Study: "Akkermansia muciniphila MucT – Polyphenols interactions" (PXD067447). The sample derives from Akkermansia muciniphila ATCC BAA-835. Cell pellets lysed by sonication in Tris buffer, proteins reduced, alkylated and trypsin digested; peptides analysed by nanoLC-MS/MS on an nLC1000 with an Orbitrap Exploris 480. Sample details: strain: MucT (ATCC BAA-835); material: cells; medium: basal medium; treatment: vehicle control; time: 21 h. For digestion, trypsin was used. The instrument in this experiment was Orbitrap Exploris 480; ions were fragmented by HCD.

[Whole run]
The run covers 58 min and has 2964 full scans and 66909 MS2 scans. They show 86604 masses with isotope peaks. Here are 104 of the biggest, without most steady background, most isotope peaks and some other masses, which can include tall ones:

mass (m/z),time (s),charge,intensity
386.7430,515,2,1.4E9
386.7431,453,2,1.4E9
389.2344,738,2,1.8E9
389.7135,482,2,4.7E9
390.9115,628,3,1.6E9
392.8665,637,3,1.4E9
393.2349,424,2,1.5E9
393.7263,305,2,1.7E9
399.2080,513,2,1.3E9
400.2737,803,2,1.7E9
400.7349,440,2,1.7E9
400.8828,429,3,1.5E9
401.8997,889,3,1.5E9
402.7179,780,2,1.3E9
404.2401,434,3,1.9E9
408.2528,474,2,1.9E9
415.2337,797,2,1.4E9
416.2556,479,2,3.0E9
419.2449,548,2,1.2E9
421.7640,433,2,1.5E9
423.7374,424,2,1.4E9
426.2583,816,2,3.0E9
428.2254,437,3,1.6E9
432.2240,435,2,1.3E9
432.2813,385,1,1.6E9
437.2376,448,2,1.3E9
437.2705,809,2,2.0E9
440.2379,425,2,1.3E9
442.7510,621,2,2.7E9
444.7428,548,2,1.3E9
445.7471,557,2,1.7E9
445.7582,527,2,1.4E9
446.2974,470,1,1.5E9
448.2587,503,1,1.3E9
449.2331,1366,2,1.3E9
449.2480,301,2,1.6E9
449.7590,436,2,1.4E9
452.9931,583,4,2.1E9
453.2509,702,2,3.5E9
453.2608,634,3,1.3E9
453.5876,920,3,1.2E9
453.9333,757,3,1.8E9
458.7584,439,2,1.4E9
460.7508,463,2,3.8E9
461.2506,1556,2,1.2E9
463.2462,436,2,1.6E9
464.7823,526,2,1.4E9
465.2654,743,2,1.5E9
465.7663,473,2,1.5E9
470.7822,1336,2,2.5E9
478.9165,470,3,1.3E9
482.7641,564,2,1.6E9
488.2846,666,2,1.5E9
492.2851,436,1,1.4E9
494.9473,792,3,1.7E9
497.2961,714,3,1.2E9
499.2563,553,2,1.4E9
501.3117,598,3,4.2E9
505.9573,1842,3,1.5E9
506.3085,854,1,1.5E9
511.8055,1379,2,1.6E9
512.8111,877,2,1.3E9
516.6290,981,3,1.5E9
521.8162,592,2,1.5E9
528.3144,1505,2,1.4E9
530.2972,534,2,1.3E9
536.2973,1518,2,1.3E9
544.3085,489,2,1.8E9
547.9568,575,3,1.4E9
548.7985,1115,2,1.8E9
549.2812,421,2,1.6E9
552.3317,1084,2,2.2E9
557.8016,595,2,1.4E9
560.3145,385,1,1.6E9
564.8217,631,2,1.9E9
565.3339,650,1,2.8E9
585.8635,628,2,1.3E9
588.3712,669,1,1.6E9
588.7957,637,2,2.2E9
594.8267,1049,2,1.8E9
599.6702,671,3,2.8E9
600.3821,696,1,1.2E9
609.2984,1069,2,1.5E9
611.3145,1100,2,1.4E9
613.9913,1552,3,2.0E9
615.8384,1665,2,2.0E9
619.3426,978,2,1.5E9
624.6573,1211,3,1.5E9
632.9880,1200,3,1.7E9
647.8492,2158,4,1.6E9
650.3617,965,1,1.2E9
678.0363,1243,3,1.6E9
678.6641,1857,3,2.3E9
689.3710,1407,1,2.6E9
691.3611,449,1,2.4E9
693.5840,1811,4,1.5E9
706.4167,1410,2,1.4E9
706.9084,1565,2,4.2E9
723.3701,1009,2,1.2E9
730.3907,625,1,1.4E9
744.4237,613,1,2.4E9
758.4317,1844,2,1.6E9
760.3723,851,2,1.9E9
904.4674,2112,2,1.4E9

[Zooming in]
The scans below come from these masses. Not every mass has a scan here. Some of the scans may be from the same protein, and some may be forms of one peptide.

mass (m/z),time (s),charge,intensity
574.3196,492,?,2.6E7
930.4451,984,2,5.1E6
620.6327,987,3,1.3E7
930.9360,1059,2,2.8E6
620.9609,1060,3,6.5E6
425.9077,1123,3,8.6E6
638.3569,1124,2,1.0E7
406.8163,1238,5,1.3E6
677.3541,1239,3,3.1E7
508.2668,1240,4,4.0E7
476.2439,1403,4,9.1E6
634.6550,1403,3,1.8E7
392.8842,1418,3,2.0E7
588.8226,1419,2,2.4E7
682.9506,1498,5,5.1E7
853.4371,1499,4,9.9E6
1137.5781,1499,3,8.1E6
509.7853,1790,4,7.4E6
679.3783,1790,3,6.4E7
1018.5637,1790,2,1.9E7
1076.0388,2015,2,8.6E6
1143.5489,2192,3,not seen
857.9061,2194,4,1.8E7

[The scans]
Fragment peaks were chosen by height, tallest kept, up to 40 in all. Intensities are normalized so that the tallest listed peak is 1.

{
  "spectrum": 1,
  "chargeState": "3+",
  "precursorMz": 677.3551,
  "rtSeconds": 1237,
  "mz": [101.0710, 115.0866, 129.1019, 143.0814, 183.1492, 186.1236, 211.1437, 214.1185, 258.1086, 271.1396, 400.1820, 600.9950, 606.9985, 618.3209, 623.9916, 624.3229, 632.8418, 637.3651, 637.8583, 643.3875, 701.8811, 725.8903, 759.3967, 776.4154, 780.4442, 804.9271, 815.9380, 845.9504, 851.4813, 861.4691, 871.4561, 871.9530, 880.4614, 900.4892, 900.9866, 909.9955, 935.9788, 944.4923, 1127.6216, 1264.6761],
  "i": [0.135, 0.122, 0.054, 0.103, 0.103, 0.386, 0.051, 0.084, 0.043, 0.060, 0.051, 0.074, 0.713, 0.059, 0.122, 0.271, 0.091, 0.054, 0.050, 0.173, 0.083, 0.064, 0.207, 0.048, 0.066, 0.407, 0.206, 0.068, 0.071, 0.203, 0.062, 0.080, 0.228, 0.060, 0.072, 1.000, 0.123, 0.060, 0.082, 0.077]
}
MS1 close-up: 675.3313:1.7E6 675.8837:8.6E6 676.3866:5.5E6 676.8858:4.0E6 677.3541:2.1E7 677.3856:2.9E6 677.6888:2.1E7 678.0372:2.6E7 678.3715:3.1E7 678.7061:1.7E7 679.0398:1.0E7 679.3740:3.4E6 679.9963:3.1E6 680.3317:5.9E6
Ions assigned: 643.3875 -> y5, 780.4442 -> y6, 851.4813 -> y7, 637.3651 -> y10^2, 701.8811 -> y11^2, 759.3967 -> y12^2, 815.9380 -> y13^2, 880.4614 -> y14^2, 944.4923 -> y15^2, 143.0814 -> b2, 271.1396 -> b3, 400.1820 -> b4, 129.1019 -> y1-H2O, 871.4561 -> y14-H2O^2, 871.9530 -> y14-NH3^2, 935.9788 -> y15-NH3^2, 115.0866 -> a2, 101.0710 -> Imm-Q
Sequence: AAQELDEFFKAHPDRKK
Confidence: very high
From: Peptidase M43 pregnancy-associated plasma-A domain-containing protein (Amuc_1119, B2UR60)

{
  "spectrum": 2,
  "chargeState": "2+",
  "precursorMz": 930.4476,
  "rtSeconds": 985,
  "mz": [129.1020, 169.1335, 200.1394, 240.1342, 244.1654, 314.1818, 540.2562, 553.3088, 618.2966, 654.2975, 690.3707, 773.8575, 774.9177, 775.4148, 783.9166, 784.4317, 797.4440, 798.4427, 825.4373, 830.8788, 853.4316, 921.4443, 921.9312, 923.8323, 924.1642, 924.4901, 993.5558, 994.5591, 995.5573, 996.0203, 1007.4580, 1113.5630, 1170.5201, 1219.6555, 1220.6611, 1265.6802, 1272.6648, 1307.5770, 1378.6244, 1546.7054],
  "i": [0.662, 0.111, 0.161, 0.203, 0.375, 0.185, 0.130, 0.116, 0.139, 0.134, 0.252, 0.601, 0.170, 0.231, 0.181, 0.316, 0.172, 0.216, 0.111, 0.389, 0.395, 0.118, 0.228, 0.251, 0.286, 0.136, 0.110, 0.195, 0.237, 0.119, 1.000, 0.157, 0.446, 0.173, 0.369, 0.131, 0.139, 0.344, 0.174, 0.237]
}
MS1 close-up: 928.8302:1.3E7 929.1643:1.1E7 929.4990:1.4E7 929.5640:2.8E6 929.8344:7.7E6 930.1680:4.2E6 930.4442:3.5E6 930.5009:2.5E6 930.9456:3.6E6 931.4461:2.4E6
Ions assigned: 618.2966 -> y6, 1007.4580 -> y9, 1170.5201 -> y10, 1307.5770 -> y11, 654.2975 -> y11^2, 1378.6244 -> y12, 1546.7054 -> y14, 773.8575 -> y14^2, 830.8788 -> y15^2, 200.1394 -> b2, 314.1818 -> b3, 553.3088 -> b6, 690.3707 -> b7, 853.4316 -> b8, 129.1020 -> y1-H2O, 825.4373 -> a8, 921.4443 -> precursor-H2O^2, 921.9312 -> precursor-NH3^2, 240.1342 -> int. PAA, 540.2562 -> int. PAAHY
Sequence: AKNPAAHYPYENGGGWK
Confidence: very high
From: Peptidase M43 pregnancy-associated plasma-A domain-containing protein (Amuc_1119, B2UR60)

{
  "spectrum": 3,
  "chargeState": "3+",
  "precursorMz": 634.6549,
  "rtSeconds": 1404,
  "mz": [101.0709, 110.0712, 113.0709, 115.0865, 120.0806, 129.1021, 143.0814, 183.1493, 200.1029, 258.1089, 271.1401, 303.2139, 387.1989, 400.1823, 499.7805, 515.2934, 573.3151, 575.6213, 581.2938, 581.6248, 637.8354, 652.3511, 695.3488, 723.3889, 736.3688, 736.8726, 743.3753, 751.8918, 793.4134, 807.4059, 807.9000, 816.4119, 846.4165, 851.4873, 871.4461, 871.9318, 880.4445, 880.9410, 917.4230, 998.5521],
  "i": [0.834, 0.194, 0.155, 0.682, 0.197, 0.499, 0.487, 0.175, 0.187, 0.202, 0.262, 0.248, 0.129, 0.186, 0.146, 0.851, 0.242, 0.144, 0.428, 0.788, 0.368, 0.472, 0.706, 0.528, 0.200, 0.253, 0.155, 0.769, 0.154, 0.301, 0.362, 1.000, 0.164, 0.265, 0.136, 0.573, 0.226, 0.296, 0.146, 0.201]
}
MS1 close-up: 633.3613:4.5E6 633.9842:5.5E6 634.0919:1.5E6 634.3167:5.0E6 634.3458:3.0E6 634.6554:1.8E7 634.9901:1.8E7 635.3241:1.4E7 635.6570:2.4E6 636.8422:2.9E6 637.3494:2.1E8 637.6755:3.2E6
Against scan 1, the neutral mass is about 128.10 Da lighter. Shared peaks include scan 1's b2, b3 and b4. Shifted by that mass, divided by the ion's charge: that scan's y5 to 515.2934 (y4 here), y6 to 652.3511 (y5 here), y7 to 723.3889 (y6 here), y10^2 to 573.3151 (y9^2 here), y11^2 to 637.8354 (y10^2 here).
Ions assigned: 303.2139 -> y2, 515.2934 -> y4, 652.3511 -> y5, 723.3889 -> y6, 851.4873 -> y7, 998.5521 -> y8, 499.7805 -> y8^2, 573.3151 -> y9^2, 637.8354 -> y10^2, 695.3488 -> y11^2, 751.8918 -> y12^2, 816.4119 -> y13^2, 880.4445 -> y14^2, 143.0814 -> b2, 271.1401 -> b3, 400.1823 -> b4, 129.1021 -> y1-H2O, 743.3753 -> y12-NH3^2, 807.4059 -> y13-H2O^2, 807.9000 -> y13-NH3^2, 871.9318 -> y14-NH3^2, 115.0865 -> a2, 200.1029 -> int. AQ, 258.1089 -> int. QE, 101.0709 -> Imm-Q, 110.0712 -> Imm-H, 120.0806 -> Imm-F, 880.9410 -> y14^2 iso1
Sequence: AAQELDEFFKAHPDRK
Confidence: very high
From: Peptidase M43 pregnancy-associated plasma-A domain-containing protein (Amuc_1119, B2UR60)

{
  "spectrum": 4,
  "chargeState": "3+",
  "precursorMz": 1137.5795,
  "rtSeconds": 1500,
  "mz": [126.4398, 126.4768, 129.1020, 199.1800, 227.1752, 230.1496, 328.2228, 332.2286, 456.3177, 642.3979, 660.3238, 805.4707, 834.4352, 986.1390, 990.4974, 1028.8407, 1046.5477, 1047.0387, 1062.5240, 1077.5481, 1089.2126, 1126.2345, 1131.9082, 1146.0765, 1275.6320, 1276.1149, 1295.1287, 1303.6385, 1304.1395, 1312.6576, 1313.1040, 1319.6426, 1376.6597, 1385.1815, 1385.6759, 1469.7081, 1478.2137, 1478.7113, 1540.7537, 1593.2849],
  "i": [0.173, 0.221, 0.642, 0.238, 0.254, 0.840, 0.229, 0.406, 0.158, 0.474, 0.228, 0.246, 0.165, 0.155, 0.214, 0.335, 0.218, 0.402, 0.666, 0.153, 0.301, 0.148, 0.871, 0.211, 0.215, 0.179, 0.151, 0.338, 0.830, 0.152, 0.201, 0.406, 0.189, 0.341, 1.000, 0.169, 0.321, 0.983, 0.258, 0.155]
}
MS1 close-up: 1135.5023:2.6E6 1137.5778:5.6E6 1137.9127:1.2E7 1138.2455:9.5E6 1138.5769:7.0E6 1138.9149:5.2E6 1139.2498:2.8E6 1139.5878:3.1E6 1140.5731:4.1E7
Ions assigned: 332.2286 -> y3, 834.4352 -> y8, 1319.6426 -> y12, 660.3238 -> y12^2, 1303.6385 -> y25^2, 1385.1815 -> y26^2, 1478.2137 -> y27^2, 227.1752 -> b2, 328.2228 -> b3, 456.3177 -> b4, 642.3979 -> b5, 805.4707 -> b6, 1046.5477 -> b19^2, 129.1020 -> y1-H2O, 1295.1287 -> y25-NH3^2, 1376.6597 -> y26-NH3^2, 1469.7081 -> y27-NH3^2, 1540.7537 -> b14-NH3, 199.1800 -> a2, 1131.9082 -> precursor-NH3^3, 230.1496 -> int. TK, 1304.1395 -> y25^2 iso1, 1385.6759 -> y26^2 iso1, 1478.7113 -> y27^2 iso1
Sequence: LLTKWYGGMAHELGHGLNLPHNHQTASDGKK
Confidence: high
From: Peptidase M43 pregnancy-associated plasma-A domain-containing protein (Amuc_1119, B2UR60)

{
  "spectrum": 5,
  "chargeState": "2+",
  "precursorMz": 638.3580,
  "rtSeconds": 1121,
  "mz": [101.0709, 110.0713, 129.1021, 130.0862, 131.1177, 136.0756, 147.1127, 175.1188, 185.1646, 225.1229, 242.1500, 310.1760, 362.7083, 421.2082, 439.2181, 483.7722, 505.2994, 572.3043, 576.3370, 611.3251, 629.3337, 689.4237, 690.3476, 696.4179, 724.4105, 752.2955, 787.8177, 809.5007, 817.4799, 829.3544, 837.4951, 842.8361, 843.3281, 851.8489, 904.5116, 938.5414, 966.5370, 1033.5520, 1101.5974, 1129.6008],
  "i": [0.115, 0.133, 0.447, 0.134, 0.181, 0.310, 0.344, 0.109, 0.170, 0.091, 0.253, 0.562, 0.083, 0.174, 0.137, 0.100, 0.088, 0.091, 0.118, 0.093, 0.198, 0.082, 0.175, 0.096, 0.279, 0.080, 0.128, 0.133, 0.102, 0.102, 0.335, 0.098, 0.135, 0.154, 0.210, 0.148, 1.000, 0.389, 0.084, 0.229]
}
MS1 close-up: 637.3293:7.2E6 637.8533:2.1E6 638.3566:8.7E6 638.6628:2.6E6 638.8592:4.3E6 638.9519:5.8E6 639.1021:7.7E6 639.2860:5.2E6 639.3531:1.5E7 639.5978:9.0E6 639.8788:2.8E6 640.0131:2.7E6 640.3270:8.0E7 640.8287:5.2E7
Ions assigned: 147.1127 -> y1, 310.1760 -> y2, 439.2181 -> y3, 611.3251 -> b6, 724.4105 -> b7, 362.7083 -> b7^2, 837.4951 -> b8, 966.5370 -> b9, 483.7722 -> b9^2, 1129.6008 -> b10, 129.1021 -> y1-H2O, 130.0862 -> y1-NH3, 421.2082 -> y3-H2O, 696.4179 -> a7, 809.5007 -> a8, 938.5414 -> a9, 136.0756 -> Imm-Y
Sequence: SPGRVNIIEYK
Confidence: very high
From: Peptidase M43 pregnancy-associated plasma-A domain-containing protein (Amuc_1119, B2UR60)
Likely interfering peptide: LQESGALAGSTLK [z=2] - 242.1500 -> b2, 505.2994 -> y5, 576.3370 -> y6, 689.4237 -> y7, 817.4799 -> y9, 904.5116 -> y10, 1033.5520 -> y11

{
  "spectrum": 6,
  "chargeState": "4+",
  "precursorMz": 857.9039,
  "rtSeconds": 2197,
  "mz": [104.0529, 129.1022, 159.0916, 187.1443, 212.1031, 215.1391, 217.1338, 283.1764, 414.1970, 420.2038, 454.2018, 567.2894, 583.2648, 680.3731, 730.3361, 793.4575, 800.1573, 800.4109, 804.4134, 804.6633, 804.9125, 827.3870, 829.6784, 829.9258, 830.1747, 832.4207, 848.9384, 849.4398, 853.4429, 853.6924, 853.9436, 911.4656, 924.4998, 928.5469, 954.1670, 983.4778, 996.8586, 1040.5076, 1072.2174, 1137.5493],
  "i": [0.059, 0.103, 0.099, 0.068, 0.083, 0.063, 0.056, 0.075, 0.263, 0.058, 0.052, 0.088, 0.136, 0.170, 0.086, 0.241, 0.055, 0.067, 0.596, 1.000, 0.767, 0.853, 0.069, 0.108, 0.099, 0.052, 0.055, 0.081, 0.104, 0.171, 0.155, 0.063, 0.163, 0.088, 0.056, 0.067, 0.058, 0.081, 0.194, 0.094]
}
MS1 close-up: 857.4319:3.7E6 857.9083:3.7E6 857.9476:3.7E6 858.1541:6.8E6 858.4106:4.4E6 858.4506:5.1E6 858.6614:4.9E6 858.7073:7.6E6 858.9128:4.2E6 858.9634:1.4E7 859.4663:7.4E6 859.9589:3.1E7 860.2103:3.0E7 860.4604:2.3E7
Ions assigned: 420.2038 -> y4, 583.2648 -> y5, 730.3361 -> y6, 827.3870 -> y7, 414.1970 -> y7^2, 983.4778 -> y9, 1040.5076 -> y10, 1137.5493 -> y11, 454.2018 -> b4, 567.2894 -> b5, 680.3731 -> b6, 793.4575 -> b7, 924.4998 -> b8, 212.1031 -> int. PGG, 104.0529 -> Imm-M, 159.0916 -> Imm-W
Sequence: SQHTLIIMPTWNDEKNGPDNPGGVPFYGMGR
Confidence: high
From: Peptidase M43 pregnancy-associated plasma-A domain-containing protein (Amuc_1119, B2UR60)

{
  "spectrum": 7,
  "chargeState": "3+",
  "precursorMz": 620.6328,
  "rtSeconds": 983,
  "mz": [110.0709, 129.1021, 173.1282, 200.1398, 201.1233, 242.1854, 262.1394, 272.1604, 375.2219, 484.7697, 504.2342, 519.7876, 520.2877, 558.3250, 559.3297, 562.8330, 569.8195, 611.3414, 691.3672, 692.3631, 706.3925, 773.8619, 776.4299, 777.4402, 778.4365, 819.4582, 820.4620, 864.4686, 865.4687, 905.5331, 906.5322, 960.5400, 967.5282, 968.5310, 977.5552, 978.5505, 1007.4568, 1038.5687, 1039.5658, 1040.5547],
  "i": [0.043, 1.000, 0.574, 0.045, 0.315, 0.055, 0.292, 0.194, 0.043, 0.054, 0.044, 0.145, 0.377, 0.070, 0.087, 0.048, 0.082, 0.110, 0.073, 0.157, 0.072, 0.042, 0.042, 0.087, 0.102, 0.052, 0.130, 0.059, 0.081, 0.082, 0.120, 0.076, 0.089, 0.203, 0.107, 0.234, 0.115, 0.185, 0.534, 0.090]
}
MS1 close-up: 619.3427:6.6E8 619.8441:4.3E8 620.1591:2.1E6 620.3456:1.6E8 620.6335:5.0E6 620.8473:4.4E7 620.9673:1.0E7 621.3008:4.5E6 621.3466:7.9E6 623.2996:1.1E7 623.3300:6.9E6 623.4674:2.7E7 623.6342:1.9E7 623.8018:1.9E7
Same neutral mass as scan 2, in a different charge state and at about the same time. Shared peaks include that scan's b2, y9 and y14^2.
Ions assigned: 1007.4568 -> y9, 504.2342 -> y9^2, 773.8619 -> y14^2, 200.1398 -> b2, 129.1021 -> y1-H2O, 110.0709 -> Imm-H
Sequence: AKNPAAHYPYENGGGWK
Confidence: low
From: Peptidase M43 pregnancy-associated plasma-A domain-containing protein (Amuc_1119, B2UR60), if the peptide is right

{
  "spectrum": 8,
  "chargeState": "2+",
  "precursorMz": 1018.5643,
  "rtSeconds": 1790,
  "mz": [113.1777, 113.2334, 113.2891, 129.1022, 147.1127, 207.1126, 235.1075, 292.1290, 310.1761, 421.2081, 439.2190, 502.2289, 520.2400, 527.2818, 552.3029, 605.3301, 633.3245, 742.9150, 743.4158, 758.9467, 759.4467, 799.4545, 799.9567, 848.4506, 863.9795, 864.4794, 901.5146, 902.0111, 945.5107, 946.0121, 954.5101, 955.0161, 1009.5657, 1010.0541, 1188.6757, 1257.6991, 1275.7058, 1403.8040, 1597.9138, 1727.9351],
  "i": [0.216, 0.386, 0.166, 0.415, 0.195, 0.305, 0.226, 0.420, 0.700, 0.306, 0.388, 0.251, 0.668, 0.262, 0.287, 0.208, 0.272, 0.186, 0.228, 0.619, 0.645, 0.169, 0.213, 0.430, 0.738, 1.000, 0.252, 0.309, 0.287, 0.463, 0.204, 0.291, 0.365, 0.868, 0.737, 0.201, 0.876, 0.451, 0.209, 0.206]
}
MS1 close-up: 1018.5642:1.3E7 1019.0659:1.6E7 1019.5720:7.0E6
Against scan 5, the neutral mass is about 760.41 Da heavier. Shared peaks include scan 5's y1, y2 and y3. Shifted by that mass, divided by the ion's charge: scan 5's b7^2 to 742.9150 (b14^2 here), b8 to 1597.9138 (b15 here), b9^2 to 863.9795 (b16^2 here).
Ions assigned: 147.1127 -> y1, 310.1761 -> y2, 439.2190 -> y3, 552.3029 -> y4, 1188.6757 -> y10, 1275.7058 -> y11, 1403.8040 -> y12, 758.9467 -> y13^2, 901.5146 -> y16^2, 235.1075 -> b2, 292.1290 -> b3, 520.2400 -> b5, 633.3245 -> b6, 848.4506 -> b8, 945.5107 -> b9, 1257.6991 -> b12, 742.9150 -> b14^2, 1597.9138 -> b15, 799.4545 -> b15^2, 863.9795 -> b16^2, 129.1022 -> y1-H2O, 421.2081 -> y3-H2O, 502.2289 -> b5-H2O, 743.4158 -> b7-H2O, 207.1126 -> a2, 605.3301 -> a6, 1009.5657 -> precursor-H2O^2, 1010.0541 -> precursor-NH3^2, 759.4467 -> y13^2 iso1, 799.9567 -> b15^2 iso1, 864.4794 -> b16^2 iso1, 902.0111 -> y16^2 iso1
Sequence: SFGLDIKSPGRVNIIEYK
Confidence: very high
From: Peptidase M43 pregnancy-associated plasma-A domain-containing protein (Amuc_1119, B2UR60)

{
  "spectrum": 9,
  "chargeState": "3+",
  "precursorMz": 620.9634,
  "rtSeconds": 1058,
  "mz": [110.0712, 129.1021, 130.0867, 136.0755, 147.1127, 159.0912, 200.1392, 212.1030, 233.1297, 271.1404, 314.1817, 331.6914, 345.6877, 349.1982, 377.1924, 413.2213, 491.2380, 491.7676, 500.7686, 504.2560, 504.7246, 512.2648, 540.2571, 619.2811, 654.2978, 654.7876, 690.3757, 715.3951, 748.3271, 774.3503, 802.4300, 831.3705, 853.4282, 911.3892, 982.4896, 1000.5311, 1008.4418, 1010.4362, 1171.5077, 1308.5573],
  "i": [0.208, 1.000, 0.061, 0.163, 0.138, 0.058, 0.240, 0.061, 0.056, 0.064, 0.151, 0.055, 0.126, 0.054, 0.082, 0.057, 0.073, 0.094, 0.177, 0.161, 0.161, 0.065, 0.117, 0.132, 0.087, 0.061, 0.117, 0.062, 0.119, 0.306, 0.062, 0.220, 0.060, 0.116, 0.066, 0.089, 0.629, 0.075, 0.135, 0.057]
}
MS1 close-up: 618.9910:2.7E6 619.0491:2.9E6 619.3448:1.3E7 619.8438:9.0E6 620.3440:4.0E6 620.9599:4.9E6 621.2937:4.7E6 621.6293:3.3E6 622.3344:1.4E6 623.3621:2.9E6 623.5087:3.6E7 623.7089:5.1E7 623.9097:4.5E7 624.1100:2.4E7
Against scan 2, the neutral mass is about 0.99 Da heavier. Shared peaks include that scan's b2, b3, b7 and b8. Moved by the same mass, divided by the ion's charge: that scan's y6 to 619.2811, y9 to 1008.4418, y10 to 1171.5077, y11 to 1308.5573, y11^2 to 654.7876.
Ions assigned: 147.1127 -> y1, 504.2560 -> y5, 619.2811 -> y6, 748.3271 -> y7, 911.3892 -> y8, 1008.4418 -> y9, 504.7246 -> y9^2, 1171.5077 -> y10, 1308.5573 -> y11, 654.7876 -> y11^2, 774.3503 -> y14^2, 831.3705 -> y15^2, 200.1392 -> b2, 314.1817 -> b3, 690.3757 -> b7, 345.6877 -> b7^2, 853.4282 -> b8, 129.1021 -> y1-H2O, 130.0867 -> y1-NH3, 233.1297 -> b5-NH3^2, 212.1030 -> int. NP, 377.1924 -> int. PAAH, 540.2571 -> int. PAAHY, 110.0712 -> Imm-H, 136.0755 -> Imm-Y, 159.0912 -> Imm-W
Sequence: AKNPAAHYPYEN(+0.98)GGGWK
Confidence: very high
From: Peptidase M43 pregnancy-associated plasma-A domain-containing protein (Amuc_1119, B2UR60)

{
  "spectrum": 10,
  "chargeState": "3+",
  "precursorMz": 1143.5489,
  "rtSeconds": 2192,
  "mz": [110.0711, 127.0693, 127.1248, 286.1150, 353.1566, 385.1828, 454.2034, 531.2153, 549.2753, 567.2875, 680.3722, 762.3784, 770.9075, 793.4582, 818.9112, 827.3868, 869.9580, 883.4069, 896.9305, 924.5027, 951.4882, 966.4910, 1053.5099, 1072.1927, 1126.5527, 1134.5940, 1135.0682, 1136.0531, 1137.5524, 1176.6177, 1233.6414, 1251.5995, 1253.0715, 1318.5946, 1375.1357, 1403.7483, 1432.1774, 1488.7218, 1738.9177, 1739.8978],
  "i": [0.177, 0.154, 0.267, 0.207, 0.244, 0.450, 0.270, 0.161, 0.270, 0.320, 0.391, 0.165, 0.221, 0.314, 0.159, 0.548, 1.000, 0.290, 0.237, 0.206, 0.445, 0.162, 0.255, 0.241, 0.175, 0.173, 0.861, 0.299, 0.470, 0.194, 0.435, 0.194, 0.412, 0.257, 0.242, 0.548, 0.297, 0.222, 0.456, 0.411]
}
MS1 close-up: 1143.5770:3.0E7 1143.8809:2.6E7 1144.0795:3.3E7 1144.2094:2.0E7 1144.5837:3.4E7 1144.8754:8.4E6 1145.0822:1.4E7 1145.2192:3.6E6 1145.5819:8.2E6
Same neutral mass as scan 6, at another charge and at about the same time. The peaks in common include that scan's b4, b5, b6, b7, b8, y7 and y11.
Ions assigned: 827.3868 -> y7, 1137.5524 -> y11, 1251.5995 -> y12, 1253.0715 -> y23^2, 1318.5946 -> y24^2, 1375.1357 -> y25^2, 353.1566 -> b3, 454.2034 -> b4, 567.2875 -> b5, 680.3722 -> b6, 793.4582 -> b7, 924.5027 -> b8, 549.2753 -> b5-H2O, 110.0711 -> Imm-H
Sequence: SQHTLIIMPTWNDEKNGPDNPGGVPFYGMGR
Confidence: high
From: Peptidase M43 pregnancy-associated plasma-A domain-containing protein (Amuc_1119, B2UR60)
Likely interfering peptide: NGNVYPTHGLGPIAQYMNLAR [z=2] - 286.1150 -> b3, 385.1828 -> b4, 883.4069 -> b8, 1053.5099 -> b10, 1176.6177 -> y10, 1233.6414 -> y11, 1403.7483 -> y13, 1738.9177 -> y16

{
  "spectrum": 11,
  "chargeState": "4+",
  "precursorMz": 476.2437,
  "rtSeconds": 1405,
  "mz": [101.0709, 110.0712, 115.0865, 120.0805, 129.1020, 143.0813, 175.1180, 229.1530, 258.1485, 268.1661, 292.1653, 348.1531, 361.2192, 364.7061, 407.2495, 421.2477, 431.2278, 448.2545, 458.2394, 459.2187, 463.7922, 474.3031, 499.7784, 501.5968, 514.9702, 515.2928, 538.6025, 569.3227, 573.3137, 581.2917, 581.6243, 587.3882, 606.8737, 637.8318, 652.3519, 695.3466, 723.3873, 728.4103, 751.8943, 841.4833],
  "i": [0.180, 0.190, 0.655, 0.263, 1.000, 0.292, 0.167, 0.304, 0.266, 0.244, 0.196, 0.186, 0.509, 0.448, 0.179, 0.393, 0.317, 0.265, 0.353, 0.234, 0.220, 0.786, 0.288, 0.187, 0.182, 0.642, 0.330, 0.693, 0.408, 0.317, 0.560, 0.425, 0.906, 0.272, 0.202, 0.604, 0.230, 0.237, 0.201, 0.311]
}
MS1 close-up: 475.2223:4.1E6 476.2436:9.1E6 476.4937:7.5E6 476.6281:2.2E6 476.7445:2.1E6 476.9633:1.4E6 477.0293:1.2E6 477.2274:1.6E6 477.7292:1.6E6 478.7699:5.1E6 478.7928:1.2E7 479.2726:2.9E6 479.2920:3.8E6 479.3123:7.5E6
The same neutral mass as scan 3, at another charge and at about the same time. Recurring here: scan 3's y4, y5, y6, y8^2, y9^2, y10^2, y11^2 and y12^2.
Ions assigned: 515.2928 -> y4, 258.1485 -> y4^2, 652.3519 -> y5, 723.3873 -> y6, 499.7784 -> y8^2, 573.3137 -> y9^2, 637.8318 -> y10^2, 695.3466 -> y11^2, 751.8943 -> y12^2, 501.5968 -> y12^3, 143.0813 -> b2, 129.1020 -> y1-H2O, 115.0865 -> a2, 101.0709 -> Imm-Q, 110.0712 -> Imm-H, 120.0805 -> Imm-F
Sequence: AAQELDEFFKAHPDRK
Confidence: very high
From: Peptidase M43 pregnancy-associated plasma-A domain-containing protein (Amuc_1119, B2UR60)
Likely interfering peptide: SKQRLDILLVSR [z=3] - 175.1180 -> y1, 361.2192 -> y3, 474.3031 -> y4, 587.3882 -> y5, 841.4833 -> b7

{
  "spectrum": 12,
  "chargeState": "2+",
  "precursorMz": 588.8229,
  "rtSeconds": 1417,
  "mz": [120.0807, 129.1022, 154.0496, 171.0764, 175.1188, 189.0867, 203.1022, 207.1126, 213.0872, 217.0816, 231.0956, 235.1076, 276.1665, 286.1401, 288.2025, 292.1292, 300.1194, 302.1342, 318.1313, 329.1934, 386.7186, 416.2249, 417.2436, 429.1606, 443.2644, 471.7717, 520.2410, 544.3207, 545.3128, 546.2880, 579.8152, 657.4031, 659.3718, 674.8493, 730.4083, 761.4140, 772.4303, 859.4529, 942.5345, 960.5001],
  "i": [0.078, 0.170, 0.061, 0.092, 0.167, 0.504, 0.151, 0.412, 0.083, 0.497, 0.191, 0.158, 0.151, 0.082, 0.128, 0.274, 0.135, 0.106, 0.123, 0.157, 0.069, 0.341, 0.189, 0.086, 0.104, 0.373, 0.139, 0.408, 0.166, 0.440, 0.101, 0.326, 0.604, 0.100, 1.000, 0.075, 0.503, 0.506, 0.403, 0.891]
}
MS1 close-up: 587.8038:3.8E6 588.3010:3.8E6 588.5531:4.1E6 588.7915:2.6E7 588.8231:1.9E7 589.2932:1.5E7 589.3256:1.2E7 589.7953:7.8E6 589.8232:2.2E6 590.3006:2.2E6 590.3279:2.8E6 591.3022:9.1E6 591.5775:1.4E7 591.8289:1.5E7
Compared with scan 8, the neutral mass is about 859.48 Da lighter. Shared peaks include scan 8's b2, b3 and b5. Shifted by that mass, divided by the ion's charge: that scan's y10 to 329.1934 (y3 here), y11 to 416.2249 (y4 here), y12 to 544.3207 (y5 here), y16^2 to 471.7717 (y9^2 here).
Ions assigned: 175.1188 -> y1, 329.1934 -> y3, 416.2249 -> y4, 544.3207 -> y5, 657.4031 -> y6, 772.4303 -> y7, 386.7186 -> y7^2, 443.2644 -> y8^2, 942.5345 -> y9, 471.7717 -> y9^2, 235.1076 -> b2, 292.1292 -> b3, 520.2410 -> b5, 761.4140 -> b7, 207.1126 -> a2, 579.8152 -> precursor-H2O^2, 286.1401 -> int. GLD, 120.0807 -> Imm-F
Sequence: SFGLDIKSPGR
Confidence: very high
From: Peptidase M43 pregnancy-associated plasma-A domain-containing protein (Amuc_1119, B2UR60)
Likely interfering peptide: SETEALEELR [z=2] - 217.0816 -> b2, 288.2025 -> y2, 318.1313 -> b3, 417.2436 -> y3, 546.2880 -> y4, 659.3718 -> y5, 730.4083 -> y6, 859.4529 -> y7, 960.5001 -> y8

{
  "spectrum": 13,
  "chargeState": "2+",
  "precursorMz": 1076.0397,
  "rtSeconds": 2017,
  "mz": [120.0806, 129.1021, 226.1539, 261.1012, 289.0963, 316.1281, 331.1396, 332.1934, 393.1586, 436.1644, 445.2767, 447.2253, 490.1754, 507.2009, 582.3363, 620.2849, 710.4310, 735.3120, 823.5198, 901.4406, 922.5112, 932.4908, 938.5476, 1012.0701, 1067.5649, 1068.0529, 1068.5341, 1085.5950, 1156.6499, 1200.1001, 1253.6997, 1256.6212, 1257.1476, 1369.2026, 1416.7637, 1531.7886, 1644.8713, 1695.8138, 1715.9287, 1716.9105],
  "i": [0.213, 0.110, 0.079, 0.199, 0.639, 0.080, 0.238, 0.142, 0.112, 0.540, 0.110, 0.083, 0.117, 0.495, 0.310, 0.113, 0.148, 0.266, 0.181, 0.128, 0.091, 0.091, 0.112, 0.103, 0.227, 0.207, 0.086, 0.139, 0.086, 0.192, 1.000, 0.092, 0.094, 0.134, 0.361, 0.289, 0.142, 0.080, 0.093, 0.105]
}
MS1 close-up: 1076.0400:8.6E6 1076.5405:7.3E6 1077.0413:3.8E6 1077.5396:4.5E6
Ions assigned: 332.1934 -> y3, 445.2767 -> y4, 582.3363 -> y5, 710.4310 -> y6, 823.5198 -> y7, 938.5476 -> y8, 1156.6499 -> y10, 1253.6997 -> y11, 1416.7637 -> y12, 1531.7886 -> y13, 1644.8713 -> y14, 289.0963 -> b2, 436.1644 -> b3, 507.2009 -> b4, 620.2849 -> b5, 735.3120 -> b6, 129.1021 -> y1-H2O, 490.1754 -> b4-NH3, 901.4406 -> b15-H2O^2, 261.1012 -> a2, 393.1586 -> int. C(+71.04)FA, 447.2253 -> int. FALD, 120.0806 -> Imm-F
Sequence: NC(+71.04)FALDYPAFDIKHLGQK
Confidence: moderate
From: Peptidase M43 pregnancy-associated plasma-A domain-containing protein (Amuc_1119, B2UR60), if the peptide is right

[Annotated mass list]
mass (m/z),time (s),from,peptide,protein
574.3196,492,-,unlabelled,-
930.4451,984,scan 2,AKNPAAHYPYENGGGWK,Peptidase M43 pregnancy-associated plasma-A domain-containing protein (B2UR60)
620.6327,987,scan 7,AKNPAAHYPYENGGGWK (uncertain),"Peptidase M43 pregnancy-associated plasma-A domain-containing protein (B2UR60), if the peptide is right"
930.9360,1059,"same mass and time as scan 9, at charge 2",AKNPAAHYPYEN(+0.98)GGGWK,Peptidase M43 pregnancy-associated plasma-A domain-containing protein (B2UR60)
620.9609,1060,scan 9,AKNPAAHYPYEN(+0.98)GGGWK,Peptidase M43 pregnancy-associated plasma-A domain-containing protein (B2UR60)
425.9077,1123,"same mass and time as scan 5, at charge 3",SPGRVNIIEYK,Peptidase M43 pregnancy-associated plasma-A domain-containing protein (B2UR60)
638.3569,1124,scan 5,SPGRVNIIEYK,Peptidase M43 pregnancy-associated plasma-A domain-containing protein (B2UR60)
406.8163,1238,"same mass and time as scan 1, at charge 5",AAQELDEFFKAHPDRKK,Peptidase M43 pregnancy-associated plasma-A domain-containing protein (B2UR60)
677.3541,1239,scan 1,AAQELDEFFKAHPDRKK,Peptidase M43 pregnancy-associated plasma-A domain-containing protein (B2UR60)
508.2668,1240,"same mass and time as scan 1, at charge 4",AAQELDEFFKAHPDRKK,Peptidase M43 pregnancy-associated plasma-A domain-containing protein (B2UR60)
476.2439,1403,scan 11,AAQELDEFFKAHPDRK,Peptidase M43 pregnancy-associated plasma-A domain-containing protein (B2UR60)
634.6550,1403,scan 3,AAQELDEFFKAHPDRK,Peptidase M43 pregnancy-associated plasma-A domain-containing protein (B2UR60)
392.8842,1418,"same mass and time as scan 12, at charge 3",SFGLDIKSPGR,Peptidase M43 pregnancy-associated plasma-A domain-containing protein (B2UR60)
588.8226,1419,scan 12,SFGLDIKSPGR,Peptidase M43 pregnancy-associated plasma-A domain-containing protein (B2UR60)
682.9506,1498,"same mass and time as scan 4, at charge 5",LLTKWYGGMAHELGHGLNLPHNHQTASDGKK,Peptidase M43 pregnancy-associated plasma-A domain-containing protein (B2UR60)
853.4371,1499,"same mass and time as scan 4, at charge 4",LLTKWYGGMAHELGHGLNLPHNHQTASDGKK,Peptidase M43 pregnancy-associated plasma-A domain-containing protein (B2UR60)
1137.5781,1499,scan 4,LLTKWYGGMAHELGHGLNLPHNHQTASDGKK,Peptidase M43 pregnancy-associated plasma-A domain-containing protein (B2UR60)
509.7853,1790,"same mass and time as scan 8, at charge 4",SFGLDIKSPGRVNIIEYK,Peptidase M43 pregnancy-associated plasma-A domain-containing protein (B2UR60)
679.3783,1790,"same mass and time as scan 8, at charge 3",SFGLDIKSPGRVNIIEYK,Peptidase M43 pregnancy-associated plasma-A domain-containing protein (B2UR60)
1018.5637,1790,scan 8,SFGLDIKSPGRVNIIEYK,Peptidase M43 pregnancy-associated plasma-A domain-containing protein (B2UR60)
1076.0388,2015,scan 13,NC(+71.04)FALDYPAFDIKHLGQK (uncertain),"Peptidase M43 pregnancy-associated plasma-A domain-containing protein (B2UR60), if the peptide is right"
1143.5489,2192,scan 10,SQHTLIIMPTWNDEKNGPDNPGGVPFYGMGR,Peptidase M43 pregnancy-associated plasma-A domain-containing protein (B2UR60)
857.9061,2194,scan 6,SQHTLIIMPTWNDEKNGPDNPGGVPFYGMGR,Peptidase M43 pregnancy-associated plasma-A domain-containing protein (B2UR60)

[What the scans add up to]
- Scans 1, 2, 3, 4, 5, 6, 8, 9, 10, 11 and 12: 8 peptides of Peptidase M43 pregnancy-associated plasma-A domain-containing protein (Amuc_1119, B2UR60). These scans cover residues 89-171 and 195-225 of its 385 residues. Scans 7 and 13 may belong here too.